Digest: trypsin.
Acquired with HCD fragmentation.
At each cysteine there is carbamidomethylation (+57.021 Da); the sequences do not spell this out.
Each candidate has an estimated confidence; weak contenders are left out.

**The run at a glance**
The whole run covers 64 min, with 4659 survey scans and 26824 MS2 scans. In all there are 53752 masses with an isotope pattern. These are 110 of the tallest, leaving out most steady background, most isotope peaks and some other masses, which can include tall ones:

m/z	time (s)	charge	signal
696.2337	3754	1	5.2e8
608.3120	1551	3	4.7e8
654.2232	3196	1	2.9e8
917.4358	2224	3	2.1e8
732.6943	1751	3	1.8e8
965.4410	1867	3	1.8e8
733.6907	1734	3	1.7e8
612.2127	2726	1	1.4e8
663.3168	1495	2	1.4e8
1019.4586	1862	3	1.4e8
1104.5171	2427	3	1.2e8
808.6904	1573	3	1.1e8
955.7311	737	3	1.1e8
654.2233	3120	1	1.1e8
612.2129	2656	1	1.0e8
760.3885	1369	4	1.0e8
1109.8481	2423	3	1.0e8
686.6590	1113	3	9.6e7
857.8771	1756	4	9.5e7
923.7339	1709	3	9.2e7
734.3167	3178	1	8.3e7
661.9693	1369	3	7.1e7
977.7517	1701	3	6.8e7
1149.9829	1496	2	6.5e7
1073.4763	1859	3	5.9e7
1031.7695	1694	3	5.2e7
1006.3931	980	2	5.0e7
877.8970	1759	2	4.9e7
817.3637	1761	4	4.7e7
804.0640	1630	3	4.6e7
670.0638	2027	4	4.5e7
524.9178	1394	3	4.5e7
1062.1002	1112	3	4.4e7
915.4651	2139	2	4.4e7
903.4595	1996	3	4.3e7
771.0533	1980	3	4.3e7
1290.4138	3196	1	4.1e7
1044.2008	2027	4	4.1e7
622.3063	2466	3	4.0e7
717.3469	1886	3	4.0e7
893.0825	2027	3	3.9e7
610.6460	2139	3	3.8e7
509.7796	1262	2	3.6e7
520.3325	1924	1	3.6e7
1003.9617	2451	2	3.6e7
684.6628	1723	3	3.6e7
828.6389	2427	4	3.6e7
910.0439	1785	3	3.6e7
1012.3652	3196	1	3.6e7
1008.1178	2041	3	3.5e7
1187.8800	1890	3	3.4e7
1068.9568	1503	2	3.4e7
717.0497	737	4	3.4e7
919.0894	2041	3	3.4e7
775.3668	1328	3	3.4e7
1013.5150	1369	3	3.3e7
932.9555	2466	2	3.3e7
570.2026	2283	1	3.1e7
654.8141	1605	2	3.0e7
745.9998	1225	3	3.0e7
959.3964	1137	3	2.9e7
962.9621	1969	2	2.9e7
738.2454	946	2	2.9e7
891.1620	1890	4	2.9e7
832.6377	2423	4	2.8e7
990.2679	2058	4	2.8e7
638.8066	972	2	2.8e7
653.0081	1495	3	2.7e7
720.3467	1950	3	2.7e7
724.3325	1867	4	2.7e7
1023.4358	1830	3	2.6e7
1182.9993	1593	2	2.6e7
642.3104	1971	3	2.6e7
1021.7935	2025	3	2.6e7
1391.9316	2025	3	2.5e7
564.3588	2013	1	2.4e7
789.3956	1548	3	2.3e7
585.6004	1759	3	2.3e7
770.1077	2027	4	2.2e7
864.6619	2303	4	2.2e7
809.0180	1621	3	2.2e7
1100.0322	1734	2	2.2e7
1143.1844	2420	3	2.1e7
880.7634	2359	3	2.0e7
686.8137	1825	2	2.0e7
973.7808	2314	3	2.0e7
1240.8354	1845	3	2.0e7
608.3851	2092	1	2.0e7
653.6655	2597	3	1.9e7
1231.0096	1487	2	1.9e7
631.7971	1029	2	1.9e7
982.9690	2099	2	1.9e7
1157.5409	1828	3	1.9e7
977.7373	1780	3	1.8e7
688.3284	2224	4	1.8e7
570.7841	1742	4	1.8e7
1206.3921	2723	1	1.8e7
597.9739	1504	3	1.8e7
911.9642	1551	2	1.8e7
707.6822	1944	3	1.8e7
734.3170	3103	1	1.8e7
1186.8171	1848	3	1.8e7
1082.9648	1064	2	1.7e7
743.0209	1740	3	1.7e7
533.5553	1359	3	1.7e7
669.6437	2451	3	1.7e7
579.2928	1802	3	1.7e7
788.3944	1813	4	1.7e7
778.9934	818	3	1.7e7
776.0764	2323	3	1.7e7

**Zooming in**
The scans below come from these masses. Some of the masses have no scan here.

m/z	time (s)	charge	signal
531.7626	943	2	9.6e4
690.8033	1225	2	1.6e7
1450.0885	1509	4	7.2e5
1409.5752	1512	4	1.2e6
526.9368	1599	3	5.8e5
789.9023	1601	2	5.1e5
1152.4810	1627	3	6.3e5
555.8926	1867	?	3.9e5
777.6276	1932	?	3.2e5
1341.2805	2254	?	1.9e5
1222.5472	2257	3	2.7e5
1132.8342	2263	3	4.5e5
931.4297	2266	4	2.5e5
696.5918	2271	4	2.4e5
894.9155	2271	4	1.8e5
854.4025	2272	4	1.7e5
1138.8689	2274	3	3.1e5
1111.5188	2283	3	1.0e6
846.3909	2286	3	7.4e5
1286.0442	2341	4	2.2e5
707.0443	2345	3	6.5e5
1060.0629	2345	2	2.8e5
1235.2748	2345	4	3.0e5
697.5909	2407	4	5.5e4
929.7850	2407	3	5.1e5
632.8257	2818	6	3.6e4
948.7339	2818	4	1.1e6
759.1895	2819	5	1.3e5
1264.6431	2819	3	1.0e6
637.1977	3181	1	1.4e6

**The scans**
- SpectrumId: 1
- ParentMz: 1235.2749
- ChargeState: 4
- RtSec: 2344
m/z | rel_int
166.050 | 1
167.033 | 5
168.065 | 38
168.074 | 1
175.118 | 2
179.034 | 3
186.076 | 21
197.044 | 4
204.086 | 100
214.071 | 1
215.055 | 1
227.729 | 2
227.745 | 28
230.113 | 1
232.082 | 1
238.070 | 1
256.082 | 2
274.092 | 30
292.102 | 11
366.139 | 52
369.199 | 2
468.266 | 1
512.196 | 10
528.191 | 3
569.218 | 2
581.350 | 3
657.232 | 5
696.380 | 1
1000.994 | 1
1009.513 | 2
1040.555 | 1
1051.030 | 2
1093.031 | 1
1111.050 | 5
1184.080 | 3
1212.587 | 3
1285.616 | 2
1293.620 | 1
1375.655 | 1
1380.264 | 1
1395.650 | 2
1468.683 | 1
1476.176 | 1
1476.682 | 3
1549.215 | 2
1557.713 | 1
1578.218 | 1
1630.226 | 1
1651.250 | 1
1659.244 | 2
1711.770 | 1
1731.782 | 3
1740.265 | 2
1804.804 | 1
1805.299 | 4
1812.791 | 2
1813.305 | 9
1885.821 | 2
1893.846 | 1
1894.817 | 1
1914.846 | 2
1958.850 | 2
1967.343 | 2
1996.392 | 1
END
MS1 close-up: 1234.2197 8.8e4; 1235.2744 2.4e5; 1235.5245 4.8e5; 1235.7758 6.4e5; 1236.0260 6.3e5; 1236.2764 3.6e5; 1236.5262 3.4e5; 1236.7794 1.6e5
Interpreted peaks:
175.118	y1
369.199	y3
468.266	y4
581.350	y5
696.380	y6
1040.555	y10
230.113	b2
168.065	ox HexNAc-2H2O
186.076	ox HexNAc-H2O
204.086	ox HexNAc
274.092	ox NeuAc-H2O
292.102	ox NeuAc
366.139	ox HexHexNAc
512.196	ox HexHexNAcFuc
528.191	ox Hex2HexNAc
657.232	ox HexHexNAcNeuAc
1009.513	Y0^2
1111.050	Y1^2
1184.080	Y1+Fuc^2
1212.587	Y2^2
1285.616	Y2+Fuc^2
1293.620	Y3^2
Sequence: TQLTCFLN[Glycan:HexNAc6Hex6Fuc1NeuAc2]SSGIDIVGHR as its M+1 isotope, 90%

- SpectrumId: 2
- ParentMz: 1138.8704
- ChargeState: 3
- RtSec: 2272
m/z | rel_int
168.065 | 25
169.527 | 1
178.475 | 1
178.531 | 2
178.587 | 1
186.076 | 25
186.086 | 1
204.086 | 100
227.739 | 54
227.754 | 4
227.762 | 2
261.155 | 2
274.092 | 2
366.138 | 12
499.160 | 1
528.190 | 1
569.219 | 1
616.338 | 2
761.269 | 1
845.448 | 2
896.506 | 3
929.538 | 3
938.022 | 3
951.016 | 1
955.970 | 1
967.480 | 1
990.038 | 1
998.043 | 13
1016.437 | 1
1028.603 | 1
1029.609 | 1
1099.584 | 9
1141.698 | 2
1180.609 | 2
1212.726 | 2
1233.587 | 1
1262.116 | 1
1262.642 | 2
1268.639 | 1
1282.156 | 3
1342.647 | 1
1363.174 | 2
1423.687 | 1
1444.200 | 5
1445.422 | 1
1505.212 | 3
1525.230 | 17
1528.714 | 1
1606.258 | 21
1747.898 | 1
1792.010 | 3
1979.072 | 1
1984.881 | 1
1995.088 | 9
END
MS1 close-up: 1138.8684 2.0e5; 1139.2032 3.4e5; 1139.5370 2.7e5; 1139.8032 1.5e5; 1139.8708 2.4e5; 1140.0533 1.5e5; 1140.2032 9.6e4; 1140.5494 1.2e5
Interpreted peaks:
261.155	y2
616.338	y5
929.538	y8
1028.603	y9
1141.698	y10
1212.726	y11
168.065	ox HexNAc-2H2O
186.076	ox HexNAc-H2O
204.086	ox HexNAc
366.138	ox HexHexNAc
528.190	ox Hex2HexNAc
896.506	Y0^2
998.043	Y1^2
1099.584	Y2^2
1180.609	Y3^2
1792.010	Y0
1995.088	Y1
1029.609	y9 iso1
Sequence: IN[Glycan:HexNAc4Hex5]NTHALVSLLQNLNK, 90%

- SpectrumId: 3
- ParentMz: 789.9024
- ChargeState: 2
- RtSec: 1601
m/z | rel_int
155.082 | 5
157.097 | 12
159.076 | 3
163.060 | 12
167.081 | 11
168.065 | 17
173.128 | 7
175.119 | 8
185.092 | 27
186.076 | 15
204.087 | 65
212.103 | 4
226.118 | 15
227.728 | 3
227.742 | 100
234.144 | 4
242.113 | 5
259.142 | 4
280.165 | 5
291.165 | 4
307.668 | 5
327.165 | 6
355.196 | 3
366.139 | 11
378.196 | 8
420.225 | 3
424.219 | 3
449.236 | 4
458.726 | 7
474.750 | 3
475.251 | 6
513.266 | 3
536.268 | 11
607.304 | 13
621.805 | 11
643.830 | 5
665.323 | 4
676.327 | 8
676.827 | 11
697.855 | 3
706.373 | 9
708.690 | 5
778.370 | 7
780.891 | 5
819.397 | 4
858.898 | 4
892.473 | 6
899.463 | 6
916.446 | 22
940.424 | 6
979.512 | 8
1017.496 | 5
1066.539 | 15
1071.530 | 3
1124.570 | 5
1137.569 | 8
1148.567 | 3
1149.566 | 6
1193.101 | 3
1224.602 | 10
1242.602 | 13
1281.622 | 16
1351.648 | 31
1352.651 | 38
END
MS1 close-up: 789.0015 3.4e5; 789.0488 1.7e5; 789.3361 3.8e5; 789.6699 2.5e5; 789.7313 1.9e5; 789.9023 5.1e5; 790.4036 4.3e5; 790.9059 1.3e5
Interpreted peaks:
234.144	y2
291.165	y3
378.196	y4
449.236	y5
536.268	y6
607.304	y7
706.373	y8
892.473	y10
979.512	y11
1066.539	y12
1137.569	y13
1224.602	y14
1281.622	y15
697.855	y16^2
185.092	b2
355.196	b4
513.266	b6
167.081	b2-H2O
280.165	b3-H2O
424.219	b5-H2O
157.097	a2
780.891	precursor-H2O^2
Sequence: PSIGSASSSVVASASGSK, 99%

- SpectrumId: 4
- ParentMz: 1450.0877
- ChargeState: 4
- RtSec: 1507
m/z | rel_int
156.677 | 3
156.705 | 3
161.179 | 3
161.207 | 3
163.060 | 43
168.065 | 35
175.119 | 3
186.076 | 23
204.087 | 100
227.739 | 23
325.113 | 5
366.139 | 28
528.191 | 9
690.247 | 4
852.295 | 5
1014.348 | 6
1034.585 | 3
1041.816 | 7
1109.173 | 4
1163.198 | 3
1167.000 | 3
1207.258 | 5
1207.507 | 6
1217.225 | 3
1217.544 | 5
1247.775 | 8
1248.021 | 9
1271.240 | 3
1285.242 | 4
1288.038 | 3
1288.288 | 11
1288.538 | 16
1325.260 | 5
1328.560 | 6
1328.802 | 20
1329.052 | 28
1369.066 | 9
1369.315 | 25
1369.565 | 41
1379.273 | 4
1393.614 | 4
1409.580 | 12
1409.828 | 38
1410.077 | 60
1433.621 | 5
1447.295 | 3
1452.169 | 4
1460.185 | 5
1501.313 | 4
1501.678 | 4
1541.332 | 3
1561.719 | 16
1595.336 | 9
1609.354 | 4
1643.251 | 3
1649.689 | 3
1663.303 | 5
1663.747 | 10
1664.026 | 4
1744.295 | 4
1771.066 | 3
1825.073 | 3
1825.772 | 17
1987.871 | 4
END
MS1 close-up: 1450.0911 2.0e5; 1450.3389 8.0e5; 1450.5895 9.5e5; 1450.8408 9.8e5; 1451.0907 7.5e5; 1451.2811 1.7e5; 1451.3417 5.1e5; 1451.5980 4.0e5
Interpreted peaks: none
Sequence: no peptide assigned

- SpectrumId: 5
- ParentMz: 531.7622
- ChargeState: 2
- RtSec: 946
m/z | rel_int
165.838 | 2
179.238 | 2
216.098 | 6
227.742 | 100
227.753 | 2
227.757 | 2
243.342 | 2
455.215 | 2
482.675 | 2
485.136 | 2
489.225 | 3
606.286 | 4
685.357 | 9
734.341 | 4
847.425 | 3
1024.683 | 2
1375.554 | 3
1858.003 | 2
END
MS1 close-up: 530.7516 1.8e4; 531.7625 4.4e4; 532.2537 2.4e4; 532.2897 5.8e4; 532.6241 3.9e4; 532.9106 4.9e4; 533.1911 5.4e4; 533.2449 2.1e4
Interpreted peaks:
606.286	y6
734.341	y7
847.425	y8
216.098	b2
Sequence: SQLQGSESAR, 90%

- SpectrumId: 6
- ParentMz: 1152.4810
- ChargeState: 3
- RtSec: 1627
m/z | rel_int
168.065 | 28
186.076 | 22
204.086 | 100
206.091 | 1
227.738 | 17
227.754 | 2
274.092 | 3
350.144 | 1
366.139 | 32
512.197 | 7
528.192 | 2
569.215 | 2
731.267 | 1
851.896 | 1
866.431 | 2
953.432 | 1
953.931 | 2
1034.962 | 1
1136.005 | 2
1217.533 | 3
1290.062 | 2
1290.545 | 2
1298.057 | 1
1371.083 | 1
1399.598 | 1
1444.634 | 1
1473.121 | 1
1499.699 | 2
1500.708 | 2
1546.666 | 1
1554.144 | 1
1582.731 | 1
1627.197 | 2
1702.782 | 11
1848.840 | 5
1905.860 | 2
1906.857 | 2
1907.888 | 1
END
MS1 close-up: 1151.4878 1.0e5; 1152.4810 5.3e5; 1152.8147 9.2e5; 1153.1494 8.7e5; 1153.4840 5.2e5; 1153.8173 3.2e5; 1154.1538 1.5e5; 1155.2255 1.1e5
Interpreted peaks: none
Sequence: unassigned

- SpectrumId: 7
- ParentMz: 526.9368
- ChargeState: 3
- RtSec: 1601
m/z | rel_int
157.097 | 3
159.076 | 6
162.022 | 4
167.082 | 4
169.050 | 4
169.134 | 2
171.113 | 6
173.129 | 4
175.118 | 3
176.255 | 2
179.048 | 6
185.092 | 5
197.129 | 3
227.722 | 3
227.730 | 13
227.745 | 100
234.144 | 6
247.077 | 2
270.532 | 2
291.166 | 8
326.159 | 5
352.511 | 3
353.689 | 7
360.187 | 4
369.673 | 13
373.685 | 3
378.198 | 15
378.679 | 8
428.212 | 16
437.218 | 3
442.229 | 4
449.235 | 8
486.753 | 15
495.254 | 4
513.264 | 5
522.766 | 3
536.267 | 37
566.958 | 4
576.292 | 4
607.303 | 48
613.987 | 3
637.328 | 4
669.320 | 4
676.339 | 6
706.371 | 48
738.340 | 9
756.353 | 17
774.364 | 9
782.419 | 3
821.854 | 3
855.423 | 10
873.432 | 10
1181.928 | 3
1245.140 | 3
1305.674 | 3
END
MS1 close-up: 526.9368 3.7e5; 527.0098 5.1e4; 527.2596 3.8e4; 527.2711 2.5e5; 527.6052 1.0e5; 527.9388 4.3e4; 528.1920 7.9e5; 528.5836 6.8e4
Same neutral mass as scan 3, at another charge and at about the same time. The peaks in common include that scan's b6, y2, y3, y4, y5, y6, y7 and y8.
Interpreted peaks:
234.144	y2
291.166	y3
378.198	y4
449.235	y5
536.267	y6
607.303	y7
706.371	y8
353.689	y8^2
185.092	b2
442.229	b5
513.264	b6
774.364	b9
873.432	b10
360.187	y4-H2O
167.082	b2-H2O
495.254	b6-H2O
669.320	b8-H2O
756.353	b9-H2O
855.423	b10-H2O
157.097	a2
159.076	int SA
171.113	int IG
Sequence: PSIGSASSSVVASASGSK, 99%

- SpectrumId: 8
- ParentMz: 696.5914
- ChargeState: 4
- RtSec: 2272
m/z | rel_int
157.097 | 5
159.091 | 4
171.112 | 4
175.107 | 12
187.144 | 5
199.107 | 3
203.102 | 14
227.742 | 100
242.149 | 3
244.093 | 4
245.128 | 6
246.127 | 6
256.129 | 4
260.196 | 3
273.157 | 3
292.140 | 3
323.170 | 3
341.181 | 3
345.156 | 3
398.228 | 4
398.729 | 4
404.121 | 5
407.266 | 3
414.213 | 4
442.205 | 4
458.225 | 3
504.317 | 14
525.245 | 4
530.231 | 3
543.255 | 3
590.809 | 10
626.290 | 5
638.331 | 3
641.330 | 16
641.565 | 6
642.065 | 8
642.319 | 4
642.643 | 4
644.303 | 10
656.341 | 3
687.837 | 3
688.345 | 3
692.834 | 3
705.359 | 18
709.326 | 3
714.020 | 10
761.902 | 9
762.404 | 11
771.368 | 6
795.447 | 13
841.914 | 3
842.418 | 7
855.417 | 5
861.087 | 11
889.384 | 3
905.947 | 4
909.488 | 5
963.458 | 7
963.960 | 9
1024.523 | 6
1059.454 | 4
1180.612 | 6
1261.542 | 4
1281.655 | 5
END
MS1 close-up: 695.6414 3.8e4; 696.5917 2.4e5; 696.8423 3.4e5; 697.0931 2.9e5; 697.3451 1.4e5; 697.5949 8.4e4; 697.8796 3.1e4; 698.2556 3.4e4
Interpreted peaks:
260.196	y2
407.266	y3
504.317	y4
795.447	y7
398.228	y7^2
909.488	y8
1024.523	y9
1180.612	y11
590.809	y11^2
1281.655	y12
641.330	y12^2
705.359	y13^2
761.902	y14^2
841.914	y15^2
905.947	y16^2
963.458	y17^2
642.643	y17^3
714.020	y19^3
861.087	y23^3
203.102	b2
458.225	b5
644.303	b6
1261.542	b11
626.290	b6-H2O
175.107	a2
157.097	int GV
171.112	int TP-CO
199.107	int TP
242.149	int IQ
244.093	int DQ
245.128	int PF
256.129	int PTG
292.140	int PGH
345.156	int TGW
404.121	int DQC
442.205	int PTGW
543.255	int PTGWT
656.341	int PTGWTL
159.091	imm(W)
398.729	y7^2 iso1
762.404	y14^2 iso1
842.418	y15^2 iso1
963.960	y17^2 iso1
Sequence: TTPTGWTLDQCIQTGVDNPGHPFIK, 99%

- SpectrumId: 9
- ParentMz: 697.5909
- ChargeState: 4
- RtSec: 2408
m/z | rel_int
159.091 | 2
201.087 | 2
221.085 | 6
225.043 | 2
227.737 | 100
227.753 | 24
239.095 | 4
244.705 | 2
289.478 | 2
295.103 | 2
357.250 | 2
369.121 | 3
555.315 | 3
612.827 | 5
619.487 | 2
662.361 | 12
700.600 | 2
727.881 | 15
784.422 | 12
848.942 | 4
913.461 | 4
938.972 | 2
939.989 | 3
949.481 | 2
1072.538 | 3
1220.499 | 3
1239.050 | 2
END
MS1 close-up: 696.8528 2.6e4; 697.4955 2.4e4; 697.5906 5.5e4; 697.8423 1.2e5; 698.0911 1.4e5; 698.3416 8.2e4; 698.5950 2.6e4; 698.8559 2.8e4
Interpreted peaks:
357.250	y3
555.315	y9^2
612.827	y10^2
662.361	y11^2
727.881	y12^2
784.422	y13^2
848.942	y14^2
913.461	y15^2
1220.499	b11
939.989	y16-H2O^2
159.091	imm(W)
Sequence: LNFNSEGEAEELMVDNWRPAQPLK, 90%

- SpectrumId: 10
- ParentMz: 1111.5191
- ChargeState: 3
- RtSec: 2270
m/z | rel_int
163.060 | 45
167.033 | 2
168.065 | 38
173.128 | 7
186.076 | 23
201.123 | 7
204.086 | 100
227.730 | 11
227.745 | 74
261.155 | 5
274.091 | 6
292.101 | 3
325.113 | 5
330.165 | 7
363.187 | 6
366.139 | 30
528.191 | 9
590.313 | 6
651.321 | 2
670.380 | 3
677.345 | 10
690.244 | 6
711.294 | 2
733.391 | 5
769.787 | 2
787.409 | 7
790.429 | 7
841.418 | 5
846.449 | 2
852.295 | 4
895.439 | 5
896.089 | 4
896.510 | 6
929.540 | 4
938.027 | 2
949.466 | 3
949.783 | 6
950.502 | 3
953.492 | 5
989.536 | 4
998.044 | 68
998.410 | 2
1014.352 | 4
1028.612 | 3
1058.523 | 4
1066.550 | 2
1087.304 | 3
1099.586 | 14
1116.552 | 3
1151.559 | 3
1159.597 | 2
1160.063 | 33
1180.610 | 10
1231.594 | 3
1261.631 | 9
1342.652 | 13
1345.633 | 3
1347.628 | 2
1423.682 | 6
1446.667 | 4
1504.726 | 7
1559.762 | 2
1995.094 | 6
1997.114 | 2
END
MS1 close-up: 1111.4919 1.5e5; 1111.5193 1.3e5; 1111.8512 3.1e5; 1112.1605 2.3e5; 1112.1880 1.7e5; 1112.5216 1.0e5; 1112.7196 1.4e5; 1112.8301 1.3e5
Interpreted peaks:
261.155	y2
929.540	y8
1028.612	y9
651.321	b6
950.502	b9
846.449	b8-NH3
168.065	ox HexNAc-2H2O
186.076	ox HexNAc-H2O
204.086	ox HexNAc
366.139	ox HexHexNAc
528.191	ox Hex2HexNAc
733.391	Y2^3
787.409	Y3^3
895.439	Y5^3
896.510	Y0^2
998.044	Y1^2
1099.586	Y2^2
1180.610	Y3^2
1261.631	Y4^2
1342.652	Y5^2
1995.094	Y1
173.128	int SL-CO
201.123	int SL
Sequence: INNTHALVSLLQNLNK, glycosylated (about 1541 Da of glycan, composition uncertain), 90%

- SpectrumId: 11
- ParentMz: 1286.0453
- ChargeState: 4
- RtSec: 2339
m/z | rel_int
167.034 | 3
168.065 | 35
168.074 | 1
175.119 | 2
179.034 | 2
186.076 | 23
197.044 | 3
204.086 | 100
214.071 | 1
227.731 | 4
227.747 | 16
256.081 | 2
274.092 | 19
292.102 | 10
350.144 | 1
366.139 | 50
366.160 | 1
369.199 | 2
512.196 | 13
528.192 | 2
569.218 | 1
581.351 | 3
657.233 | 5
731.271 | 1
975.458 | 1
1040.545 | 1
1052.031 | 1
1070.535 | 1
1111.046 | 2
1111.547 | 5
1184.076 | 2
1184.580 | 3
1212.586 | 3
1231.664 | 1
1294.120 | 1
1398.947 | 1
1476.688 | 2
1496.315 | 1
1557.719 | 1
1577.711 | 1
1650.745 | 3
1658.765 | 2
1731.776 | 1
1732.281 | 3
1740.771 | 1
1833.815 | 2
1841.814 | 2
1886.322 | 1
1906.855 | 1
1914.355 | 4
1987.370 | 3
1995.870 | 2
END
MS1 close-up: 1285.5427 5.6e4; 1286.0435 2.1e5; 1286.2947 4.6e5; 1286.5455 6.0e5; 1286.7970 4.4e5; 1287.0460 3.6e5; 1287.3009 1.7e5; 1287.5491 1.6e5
Interpreted peaks:
175.119	y1
369.199	y3
581.351	y5
1040.545	y10
1557.719	y14-NH3
1658.765	y15-NH3
168.065	ox HexNAc-2H2O
186.076	ox HexNAc-H2O
204.086	ox HexNAc
274.092	ox NeuAc-H2O
292.102	ox NeuAc
366.139	ox HexHexNAc
512.196	ox HexHexNAcFuc
528.192	ox Hex2HexNAc
657.233	ox HexHexNAcNeuAc
1111.046	Y1^2
1184.076	Y1+Fuc^2
1212.586	Y2^2
1111.547	Y1^2 iso1
1184.580	Y1+Fuc^2 iso1
Sequence: TQLTCFLN[Glycan:HexNAc7Hex6Fuc1NeuAc2]SSGIDIVGHR as its M+1 isotope, 90%

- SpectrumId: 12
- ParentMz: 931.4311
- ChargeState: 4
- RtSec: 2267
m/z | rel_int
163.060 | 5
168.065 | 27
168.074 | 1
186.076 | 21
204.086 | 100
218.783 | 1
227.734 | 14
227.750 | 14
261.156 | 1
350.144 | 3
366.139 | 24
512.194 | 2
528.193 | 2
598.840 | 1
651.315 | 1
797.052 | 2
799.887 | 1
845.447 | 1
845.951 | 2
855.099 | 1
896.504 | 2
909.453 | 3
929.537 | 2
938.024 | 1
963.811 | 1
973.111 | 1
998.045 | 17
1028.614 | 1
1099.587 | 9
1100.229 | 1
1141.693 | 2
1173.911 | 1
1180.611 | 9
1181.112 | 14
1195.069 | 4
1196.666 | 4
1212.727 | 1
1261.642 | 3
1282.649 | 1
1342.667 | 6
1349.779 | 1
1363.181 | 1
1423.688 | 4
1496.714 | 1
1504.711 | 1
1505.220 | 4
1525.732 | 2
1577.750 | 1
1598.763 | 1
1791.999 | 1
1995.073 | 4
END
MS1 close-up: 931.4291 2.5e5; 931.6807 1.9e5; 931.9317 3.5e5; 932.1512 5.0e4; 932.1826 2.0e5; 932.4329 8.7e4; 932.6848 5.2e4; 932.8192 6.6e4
Interpreted peaks:
261.156	y2
929.537	y8
1028.614	y9
1141.693	y10
1212.727	y11
1349.779	y12
651.315	b6
845.447	b8-H2O
168.065	ox HexNAc-2H2O
186.076	ox HexNAc-H2O
204.086	ox HexNAc
366.139	ox HexHexNAc
512.194	ox HexHexNAcFuc
528.193	ox Hex2HexNAc
896.504	Y0^2
998.045	Y1^2
1099.587	Y2^2
1180.611	Y3^2
1261.642	Y4^2
1342.667	Y5^2
1791.999	Y0
1995.073	Y1
1181.112	Y3^2 iso1
Sequence: IN[Glycan:HexNAc4Hex6Fuc1]NTHALVSLLQNLNK, 90%

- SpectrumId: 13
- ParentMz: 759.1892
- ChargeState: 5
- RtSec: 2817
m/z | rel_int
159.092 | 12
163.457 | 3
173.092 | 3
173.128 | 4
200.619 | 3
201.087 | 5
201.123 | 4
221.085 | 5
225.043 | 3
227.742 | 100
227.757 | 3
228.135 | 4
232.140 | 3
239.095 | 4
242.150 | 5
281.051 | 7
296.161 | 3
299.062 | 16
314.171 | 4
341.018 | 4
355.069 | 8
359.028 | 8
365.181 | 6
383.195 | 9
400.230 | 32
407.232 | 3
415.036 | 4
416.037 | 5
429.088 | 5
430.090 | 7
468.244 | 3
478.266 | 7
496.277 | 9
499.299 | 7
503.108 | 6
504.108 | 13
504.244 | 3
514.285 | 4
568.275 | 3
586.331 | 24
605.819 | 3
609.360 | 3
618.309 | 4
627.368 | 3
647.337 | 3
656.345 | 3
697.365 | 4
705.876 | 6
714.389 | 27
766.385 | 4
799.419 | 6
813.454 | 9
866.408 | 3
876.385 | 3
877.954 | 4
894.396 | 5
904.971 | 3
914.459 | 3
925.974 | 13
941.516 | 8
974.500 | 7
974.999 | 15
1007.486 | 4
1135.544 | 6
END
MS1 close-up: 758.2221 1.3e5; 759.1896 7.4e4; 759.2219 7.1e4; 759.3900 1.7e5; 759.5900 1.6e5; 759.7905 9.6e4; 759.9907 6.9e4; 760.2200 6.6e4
Interpreted peaks:
232.140	y2
400.230	y4
200.619	y4^2
499.299	y5
586.331	y6
714.389	y7
813.454	y8
407.232	y8^2
941.516	y9
925.974	y17^2
974.500	y18^2
201.087	b2
314.171	b3
514.285	b5
627.368	b6
799.419	b8
697.365	y7-NH3
296.161	b3-H2O
383.195	b4-H2O
496.277	b5-H2O
609.360	b6-H2O
173.092	a2
159.092	imm(W)
974.999	y18^2 iso1
Sequence: EALSIIGDINTTTVSTPMPPPVDDSWLQVQSVPAGR, 90%

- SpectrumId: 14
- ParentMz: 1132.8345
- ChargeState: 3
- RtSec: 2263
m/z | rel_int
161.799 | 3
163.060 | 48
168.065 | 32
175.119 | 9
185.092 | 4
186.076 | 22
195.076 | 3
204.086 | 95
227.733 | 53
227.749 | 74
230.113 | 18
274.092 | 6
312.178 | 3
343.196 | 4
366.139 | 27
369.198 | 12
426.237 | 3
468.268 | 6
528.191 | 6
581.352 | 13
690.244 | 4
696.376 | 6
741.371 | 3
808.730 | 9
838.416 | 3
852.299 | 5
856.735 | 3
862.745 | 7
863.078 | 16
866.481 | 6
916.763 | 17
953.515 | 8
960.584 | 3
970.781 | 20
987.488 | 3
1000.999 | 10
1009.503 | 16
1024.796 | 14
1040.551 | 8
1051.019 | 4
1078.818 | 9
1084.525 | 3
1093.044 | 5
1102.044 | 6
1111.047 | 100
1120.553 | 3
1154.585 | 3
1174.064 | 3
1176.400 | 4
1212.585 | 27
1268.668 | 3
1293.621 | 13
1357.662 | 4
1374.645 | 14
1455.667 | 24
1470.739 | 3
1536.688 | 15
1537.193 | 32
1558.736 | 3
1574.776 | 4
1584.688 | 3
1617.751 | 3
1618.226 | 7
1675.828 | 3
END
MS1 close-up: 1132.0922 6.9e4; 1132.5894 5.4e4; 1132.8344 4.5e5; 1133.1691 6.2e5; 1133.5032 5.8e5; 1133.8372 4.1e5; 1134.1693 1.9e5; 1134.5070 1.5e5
Interpreted peaks:
175.119	y1
312.178	y2
369.198	y3
468.268	y4
581.352	y5
696.376	y6
866.481	y8
953.515	y9
1040.551	y10
1154.585	y11
1574.776	y14
1675.828	y15
838.416	y15^2
230.113	b2
343.196	b3
426.237	b4-H2O
168.065	ox HexNAc-2H2O
186.076	ox HexNAc-H2O
204.086	ox HexNAc
366.139	ox HexHexNAc
528.191	ox Hex2HexNAc
808.730	Y2^3
862.745	Y3^3
916.763	Y4^3
970.781	Y5^3
1009.503	Y0^2
1111.047	Y1^2
1212.585	Y2^2
1293.621	Y3^2
1374.645	Y4^2
1455.667	Y5^2
863.078	Y3^3 iso1
Sequence: TQLTCFLN[Glycan:HexNAc2Hex6]SSGIDIVGHR, 90%

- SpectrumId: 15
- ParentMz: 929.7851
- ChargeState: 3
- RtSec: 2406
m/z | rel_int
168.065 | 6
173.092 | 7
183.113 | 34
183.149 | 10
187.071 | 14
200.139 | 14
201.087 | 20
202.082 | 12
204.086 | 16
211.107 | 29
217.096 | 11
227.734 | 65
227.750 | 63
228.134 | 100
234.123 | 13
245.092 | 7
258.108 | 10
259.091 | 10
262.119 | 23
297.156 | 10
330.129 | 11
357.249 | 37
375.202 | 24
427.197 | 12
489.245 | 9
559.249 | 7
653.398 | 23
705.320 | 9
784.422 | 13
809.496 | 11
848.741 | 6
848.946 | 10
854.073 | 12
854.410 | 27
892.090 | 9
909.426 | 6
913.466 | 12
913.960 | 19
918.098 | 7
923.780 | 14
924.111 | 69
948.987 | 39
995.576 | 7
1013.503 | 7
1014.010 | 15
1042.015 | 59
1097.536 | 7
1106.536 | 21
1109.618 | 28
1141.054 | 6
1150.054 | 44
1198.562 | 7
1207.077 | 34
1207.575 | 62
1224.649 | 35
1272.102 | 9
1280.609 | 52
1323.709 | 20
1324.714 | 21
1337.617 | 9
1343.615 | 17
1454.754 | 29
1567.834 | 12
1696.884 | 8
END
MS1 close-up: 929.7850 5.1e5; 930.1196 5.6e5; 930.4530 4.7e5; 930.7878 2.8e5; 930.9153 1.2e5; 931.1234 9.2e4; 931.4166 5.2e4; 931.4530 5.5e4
The same neutral mass as scan 9, at another charge and at about the same time. The peaks in common include that scan's y3, y13^2, y14^2 and y15^2.
Interpreted peaks:
357.249	y3
653.398	y6
809.496	y7
995.576	y8
1109.618	y9
1224.649	y10
1323.709	y11
1454.754	y12
1567.834	y13
784.422	y13^2
1696.884	y14
848.946	y14^2
913.466	y15^2
948.987	y16^2
1013.503	y17^2
1042.015	y18^2
1106.536	y19^2
1150.054	y20^2
1207.077	y21^2
1280.609	y22^2
854.073	y22^3
892.090	y23^3
228.134	b2
375.202	b3
489.245	b4
705.320	b6
1097.536	y19-H2O^2
1141.054	y20-H2O^2
1198.562	y21-NH3^2
1272.102	y22-NH3^2
211.107	b2-NH3
559.249	b5-NH3
200.139	a2
923.780	precursor-H2O^3
924.111	precursor-NH3^3
173.092	int EA-CO
187.071	int EG
201.087	int EA
202.082	int NS
234.123	int NF-CO
258.108	int GEA
259.091	int EE
262.119	int NF
297.156	int PAQ
330.129	int EAE
854.410	y22^3 iso1
913.960	y15^2 iso1
1014.010	y17^2 iso1
1207.575	y21^2 iso1
1324.714	y11 iso1
Sequence: LNFNSEGEAEELMVDNWRPAQPLK, 99%

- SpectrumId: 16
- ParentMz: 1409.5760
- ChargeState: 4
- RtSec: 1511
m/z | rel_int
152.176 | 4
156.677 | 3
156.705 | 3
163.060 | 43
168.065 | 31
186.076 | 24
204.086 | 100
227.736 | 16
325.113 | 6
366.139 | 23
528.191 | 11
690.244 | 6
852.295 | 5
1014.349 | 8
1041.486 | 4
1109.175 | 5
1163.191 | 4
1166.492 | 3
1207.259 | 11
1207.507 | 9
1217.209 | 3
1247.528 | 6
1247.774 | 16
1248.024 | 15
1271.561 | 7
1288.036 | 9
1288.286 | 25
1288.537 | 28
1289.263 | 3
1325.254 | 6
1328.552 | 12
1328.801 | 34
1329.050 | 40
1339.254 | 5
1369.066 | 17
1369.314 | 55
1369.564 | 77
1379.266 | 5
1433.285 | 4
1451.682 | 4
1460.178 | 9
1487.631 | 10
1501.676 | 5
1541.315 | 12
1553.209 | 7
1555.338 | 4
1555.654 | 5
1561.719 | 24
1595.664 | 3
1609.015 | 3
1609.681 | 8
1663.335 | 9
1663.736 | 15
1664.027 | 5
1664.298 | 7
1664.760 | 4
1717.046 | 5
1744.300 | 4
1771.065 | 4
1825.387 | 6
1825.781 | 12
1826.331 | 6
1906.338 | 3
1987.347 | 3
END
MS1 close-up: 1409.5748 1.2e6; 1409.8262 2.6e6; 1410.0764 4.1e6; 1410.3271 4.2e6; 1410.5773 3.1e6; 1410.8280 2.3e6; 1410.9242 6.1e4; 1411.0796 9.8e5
Interpreted peaks: none
Sequence: not identified

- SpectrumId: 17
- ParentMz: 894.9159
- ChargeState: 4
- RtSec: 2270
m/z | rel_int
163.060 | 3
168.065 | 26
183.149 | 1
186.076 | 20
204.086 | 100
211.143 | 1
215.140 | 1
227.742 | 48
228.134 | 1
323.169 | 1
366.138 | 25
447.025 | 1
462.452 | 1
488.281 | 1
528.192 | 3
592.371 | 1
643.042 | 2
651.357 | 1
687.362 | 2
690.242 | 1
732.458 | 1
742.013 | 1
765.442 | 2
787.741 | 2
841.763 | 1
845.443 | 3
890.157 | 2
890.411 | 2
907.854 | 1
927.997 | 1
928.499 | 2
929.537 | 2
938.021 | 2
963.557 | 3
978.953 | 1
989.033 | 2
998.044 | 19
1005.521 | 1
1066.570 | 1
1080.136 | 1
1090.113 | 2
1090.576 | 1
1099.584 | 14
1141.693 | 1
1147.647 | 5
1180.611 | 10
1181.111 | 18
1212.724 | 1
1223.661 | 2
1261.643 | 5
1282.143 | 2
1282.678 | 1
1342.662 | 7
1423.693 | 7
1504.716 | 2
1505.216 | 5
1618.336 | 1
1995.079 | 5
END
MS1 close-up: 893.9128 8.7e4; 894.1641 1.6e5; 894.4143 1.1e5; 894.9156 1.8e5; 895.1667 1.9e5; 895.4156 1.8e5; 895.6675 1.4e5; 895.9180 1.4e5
Interpreted peaks:
488.281	y4
929.537	y8
1141.693	y10
1212.724	y11
228.134	b2
168.065	ox HexNAc-2H2O
186.076	ox HexNAc-H2O
204.086	ox HexNAc
366.138	ox HexHexNAc
528.192	ox Hex2HexNAc
998.044	Y1^2
1099.584	Y2^2
1180.611	Y3^2
1261.643	Y4^2
1342.662	Y5^2
1995.079	Y1
1181.111	Y3^2 iso1
Sequence: IN[Glycan:HexNAc4Hex6]NTHALVSLLQNLNK, 90%

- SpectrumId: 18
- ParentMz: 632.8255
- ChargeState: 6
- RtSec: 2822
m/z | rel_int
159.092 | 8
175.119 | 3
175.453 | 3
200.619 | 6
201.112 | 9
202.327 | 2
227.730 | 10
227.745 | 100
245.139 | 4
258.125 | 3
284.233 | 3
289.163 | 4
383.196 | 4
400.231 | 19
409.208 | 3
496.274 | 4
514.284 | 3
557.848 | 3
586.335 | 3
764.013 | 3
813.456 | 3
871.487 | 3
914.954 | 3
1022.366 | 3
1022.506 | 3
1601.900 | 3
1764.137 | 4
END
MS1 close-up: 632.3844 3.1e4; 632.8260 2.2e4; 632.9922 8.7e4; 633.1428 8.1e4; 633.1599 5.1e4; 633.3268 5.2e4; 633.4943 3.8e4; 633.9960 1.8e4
The same neutral mass as scan 13, at another charge and at about the same time. Shared peaks include scan 13's b5, y4, y4^2, y6 and y8.
Interpreted peaks:
175.119	y1
400.231	y4
200.619	y4^2
586.335	y6
813.456	y8
514.284	b5
383.196	b4-H2O
496.274	b5-H2O
409.208	int PPVD
159.092	imm(W)
Sequence: EALSIIGDINTTTVSTPMPPPVDDSWLQVQSVPAGR, 60%

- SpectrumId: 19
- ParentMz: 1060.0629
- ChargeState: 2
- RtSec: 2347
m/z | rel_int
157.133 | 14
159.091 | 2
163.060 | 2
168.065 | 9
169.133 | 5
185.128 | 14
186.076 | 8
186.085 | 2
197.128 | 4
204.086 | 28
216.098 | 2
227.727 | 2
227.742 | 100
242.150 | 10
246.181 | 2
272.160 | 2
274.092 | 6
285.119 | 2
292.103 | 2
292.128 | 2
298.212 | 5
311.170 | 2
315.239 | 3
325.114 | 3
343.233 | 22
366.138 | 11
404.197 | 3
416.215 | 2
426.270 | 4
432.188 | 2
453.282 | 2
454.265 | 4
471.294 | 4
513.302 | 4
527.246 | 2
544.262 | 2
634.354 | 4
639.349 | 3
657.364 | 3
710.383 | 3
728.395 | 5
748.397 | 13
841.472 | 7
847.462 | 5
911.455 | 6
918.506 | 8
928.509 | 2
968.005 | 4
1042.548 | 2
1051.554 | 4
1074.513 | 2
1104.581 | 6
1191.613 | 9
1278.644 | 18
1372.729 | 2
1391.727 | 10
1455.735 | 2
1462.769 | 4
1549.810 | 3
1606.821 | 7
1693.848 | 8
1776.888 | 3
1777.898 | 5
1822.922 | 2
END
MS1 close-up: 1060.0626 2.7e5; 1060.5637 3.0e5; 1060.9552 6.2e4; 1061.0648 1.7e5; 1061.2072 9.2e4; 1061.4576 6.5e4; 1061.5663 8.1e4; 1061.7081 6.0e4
Interpreted peaks:
246.181	y2
343.233	y3
471.294	y4
634.354	y5
748.397	y6
847.462	y7
918.506	y8
1104.581	y9
1191.613	y10
1278.644	y11
1391.727	y12
1462.769	y13
1549.810	y14
1606.821	y15
1693.848	y16
911.455	y17^2
968.005	y18^2
185.128	b2
298.212	b3
426.270	b4
513.302	b5
728.395	b8
841.472	b9
928.509	b10
1776.888	b17
453.282	y4-H2O
454.265	y4-NH3
639.349	b7-H2O
710.383	b8-H2O
157.133	a2
1051.554	precursor-NH3^2
169.133	int PV-CO
197.128	int PV
216.098	int QS
242.150	int IQ
272.160	int SAL
292.128	int YQ
432.188	int SSWA
159.091	imm(W)
1777.898	b17 iso1
Sequence: AIIQSGSALSSWAVNYQPVK, 99%

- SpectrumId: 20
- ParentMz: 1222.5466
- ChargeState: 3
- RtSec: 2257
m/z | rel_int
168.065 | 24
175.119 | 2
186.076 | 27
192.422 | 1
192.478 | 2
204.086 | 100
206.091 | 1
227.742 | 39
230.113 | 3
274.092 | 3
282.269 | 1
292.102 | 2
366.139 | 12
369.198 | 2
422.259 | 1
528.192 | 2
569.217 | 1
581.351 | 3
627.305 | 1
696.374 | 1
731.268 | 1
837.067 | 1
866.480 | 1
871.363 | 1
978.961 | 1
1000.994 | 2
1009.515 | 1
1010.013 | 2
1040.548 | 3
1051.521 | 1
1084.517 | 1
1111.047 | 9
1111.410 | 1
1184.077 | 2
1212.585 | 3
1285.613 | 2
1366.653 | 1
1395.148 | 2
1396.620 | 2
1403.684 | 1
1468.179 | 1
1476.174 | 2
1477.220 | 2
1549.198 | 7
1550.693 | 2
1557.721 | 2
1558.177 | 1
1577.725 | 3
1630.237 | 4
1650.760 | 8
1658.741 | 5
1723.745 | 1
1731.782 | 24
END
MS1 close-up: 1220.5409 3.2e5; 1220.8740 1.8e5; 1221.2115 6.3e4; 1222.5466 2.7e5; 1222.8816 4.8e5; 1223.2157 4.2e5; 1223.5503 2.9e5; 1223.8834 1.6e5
Interpreted peaks:
175.119	y1
369.198	y3
581.351	y5
696.374	y6
866.480	y8
1040.548	y10
230.113	b2
168.065	ox HexNAc-2H2O
186.076	ox HexNAc-H2O
204.086	ox HexNAc
366.139	ox HexHexNAc
528.192	ox Hex2HexNAc
1009.515	Y0^2
1111.047	Y1^2
1184.077	Y1+Fuc^2
1212.585	Y2^2
1285.613	Y2+Fuc^2
1010.013	Y0^2 iso1
Sequence: TQLTCFLNSSGIDIVGHR with an N-glycan of about 1648 Da, composition not settled, 90%

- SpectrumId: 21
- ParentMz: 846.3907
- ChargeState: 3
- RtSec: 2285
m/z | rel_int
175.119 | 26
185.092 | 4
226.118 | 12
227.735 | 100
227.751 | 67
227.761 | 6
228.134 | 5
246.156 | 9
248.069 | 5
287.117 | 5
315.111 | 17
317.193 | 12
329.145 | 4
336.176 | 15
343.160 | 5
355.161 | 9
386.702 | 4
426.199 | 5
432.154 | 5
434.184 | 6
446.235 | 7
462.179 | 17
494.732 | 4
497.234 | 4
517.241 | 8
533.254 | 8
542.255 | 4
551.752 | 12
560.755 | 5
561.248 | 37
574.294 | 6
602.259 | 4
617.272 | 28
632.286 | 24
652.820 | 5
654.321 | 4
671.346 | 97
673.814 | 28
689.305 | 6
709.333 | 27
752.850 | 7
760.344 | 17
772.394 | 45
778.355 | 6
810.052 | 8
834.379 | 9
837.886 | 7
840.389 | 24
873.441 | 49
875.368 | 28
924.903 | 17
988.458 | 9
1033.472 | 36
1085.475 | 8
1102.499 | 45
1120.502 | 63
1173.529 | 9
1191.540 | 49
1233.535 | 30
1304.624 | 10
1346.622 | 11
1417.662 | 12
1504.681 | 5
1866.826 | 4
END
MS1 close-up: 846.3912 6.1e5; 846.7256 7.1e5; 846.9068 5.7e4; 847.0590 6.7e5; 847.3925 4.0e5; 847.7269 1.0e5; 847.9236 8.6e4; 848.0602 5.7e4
Interpreted peaks:
175.119	y1
246.156	y2
317.193	y3
446.235	y4
574.294	y5
671.346	y6
336.176	y6^2
772.394	y7
386.702	y7^2
873.441	y8
1033.472	y9
517.241	y9^2
1120.502	y10
560.755	y10^2
1191.540	y11
1304.624	y12
652.820	y12^2
315.111	b3
462.179	b4
561.248	b5
632.286	b6
689.305	b7
760.344	b8
875.368	b9
988.458	b10
1102.499	b11
1233.535	b12
1346.622	b13
1417.662	b14
1504.681	b15
1866.826	b18
654.321	y6-NH3
551.752	y10-H2O^2
1173.529	y11-H2O
709.333	y13-H2O^2
1085.475	b11-NH3
287.117	a3
434.184	a4
533.254	a5
840.389	precursor-H2O^3
226.118	int PQ
228.134	int IN
248.069	int SC
329.145	int QEA
343.160	int DIN
355.161	int PQE
426.199	int PQEA
497.234	int PQEAA
Sequence: PGCFVAGADINMLASCTTPQEAAR, 99%

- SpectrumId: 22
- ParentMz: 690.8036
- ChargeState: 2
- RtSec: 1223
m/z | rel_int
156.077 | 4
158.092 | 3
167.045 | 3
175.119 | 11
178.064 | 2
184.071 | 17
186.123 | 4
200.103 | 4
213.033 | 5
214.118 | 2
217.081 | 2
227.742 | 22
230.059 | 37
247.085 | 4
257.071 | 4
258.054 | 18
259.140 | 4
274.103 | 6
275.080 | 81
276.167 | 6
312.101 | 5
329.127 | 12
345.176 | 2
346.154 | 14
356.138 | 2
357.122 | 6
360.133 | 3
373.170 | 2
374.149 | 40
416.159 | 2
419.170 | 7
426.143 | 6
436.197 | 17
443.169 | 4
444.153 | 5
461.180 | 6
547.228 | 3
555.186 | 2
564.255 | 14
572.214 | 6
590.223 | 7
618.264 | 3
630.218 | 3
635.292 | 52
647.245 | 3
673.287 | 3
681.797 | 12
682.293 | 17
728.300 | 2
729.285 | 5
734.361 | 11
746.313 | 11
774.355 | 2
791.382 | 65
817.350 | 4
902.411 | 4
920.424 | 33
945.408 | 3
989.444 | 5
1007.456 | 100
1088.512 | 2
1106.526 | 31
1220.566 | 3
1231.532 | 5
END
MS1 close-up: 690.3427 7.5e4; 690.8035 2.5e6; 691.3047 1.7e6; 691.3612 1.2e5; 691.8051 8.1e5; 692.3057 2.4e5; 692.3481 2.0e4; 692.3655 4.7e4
Interpreted peaks:
175.119	y1
276.167	y2
436.197	y3
564.255	y4
635.292	y5
734.361	y6
791.382	y7
920.424	y8
1007.456	y9
1106.526	y10
1220.566	y11
275.080	b2
374.149	b3
461.180	b4
590.223	b5
647.245	b6
746.313	b7
817.350	b8
945.408	b9
158.092	y1-NH3
259.140	y2-NH3
419.170	y3-NH3
547.228	y4-NH3
618.264	y5-NH3
774.355	y7-NH3
902.411	y8-H2O
989.444	y9-H2O
1088.512	y10-H2O
257.071	b2-H2O
258.054	b2-NH3
356.138	b3-H2O
357.122	b3-NH3
443.169	b4-H2O
444.153	b4-NH3
572.214	b5-H2O
630.218	b6-NH3
728.300	b7-H2O
729.285	b7-NH3
247.085	a2
346.154	a3
681.797	precursor-H2O^2
682.293	precursor-NH3^2
186.123	int NV-CO
200.103	int AQ
214.118	int NV
217.081	int SE
274.103	int SEG
360.133	int AQC
373.170	int VSEG
Sequence: CNVSEGVAQCTR, 99%

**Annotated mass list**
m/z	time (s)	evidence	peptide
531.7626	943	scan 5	SQLQGSESAR
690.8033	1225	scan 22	CNVSEGVAQCTR
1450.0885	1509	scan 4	not assigned
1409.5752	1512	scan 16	not assigned
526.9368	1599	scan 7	PSIGSASSSVVASASGSK
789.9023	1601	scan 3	PSIGSASSSVVASASGSK
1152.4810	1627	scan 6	not assigned
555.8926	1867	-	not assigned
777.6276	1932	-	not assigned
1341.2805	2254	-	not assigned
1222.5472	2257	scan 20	TQLTCFLNSSGIDIVGHR, glycosylated (about 1648 Da of glycan, composition uncertain)
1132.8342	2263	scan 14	TQLTCFLN[Glycan:HexNAc2Hex6]SSGIDIVGHR
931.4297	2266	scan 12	IN[Glycan:HexNAc4Hex6Fuc1]NTHALVSLLQNLNK
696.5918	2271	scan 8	TTPTGWTLDQCIQTGVDNPGHPFIK
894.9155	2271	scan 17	IN[Glycan:HexNAc4Hex6]NTHALVSLLQNLNK
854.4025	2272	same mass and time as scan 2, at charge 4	IN[Glycan:HexNAc4Hex5]NTHALVSLLQNLNK
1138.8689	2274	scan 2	IN[Glycan:HexNAc4Hex5]NTHALVSLLQNLNK
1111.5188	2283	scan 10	INNTHALVSLLQNLNK plus an N-glycan near 1541 Da; its composition is open
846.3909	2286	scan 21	PGCFVAGADINMLASCTTPQEAAR
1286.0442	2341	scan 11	TQLTCFLN[Glycan:HexNAc7Hex6Fuc1NeuAc2]SSGIDIVGHR as its M+1 isotope
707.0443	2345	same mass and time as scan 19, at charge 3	AIIQSGSALSSWAVNYQPVK
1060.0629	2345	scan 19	AIIQSGSALSSWAVNYQPVK
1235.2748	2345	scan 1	TQLTCFLN[Glycan:HexNAc6Hex6Fuc1NeuAc2]SSGIDIVGHR as its M+1 isotope
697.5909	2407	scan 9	LNFNSEGEAEELMVDNWRPAQPLK
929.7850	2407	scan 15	LNFNSEGEAEELMVDNWRPAQPLK
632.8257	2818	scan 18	EALSIIGDINTTTVSTPMPPPVDDSWLQVQSVPAGR (uncertain)
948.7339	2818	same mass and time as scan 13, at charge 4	EALSIIGDINTTTVSTPMPPPVDDSWLQVQSVPAGR
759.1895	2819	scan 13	EALSIIGDINTTTVSTPMPPPVDDSWLQVQSVPAGR
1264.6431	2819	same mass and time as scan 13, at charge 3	EALSIIGDINTTTVSTPMPPPVDDSWLQVQSVPAGR
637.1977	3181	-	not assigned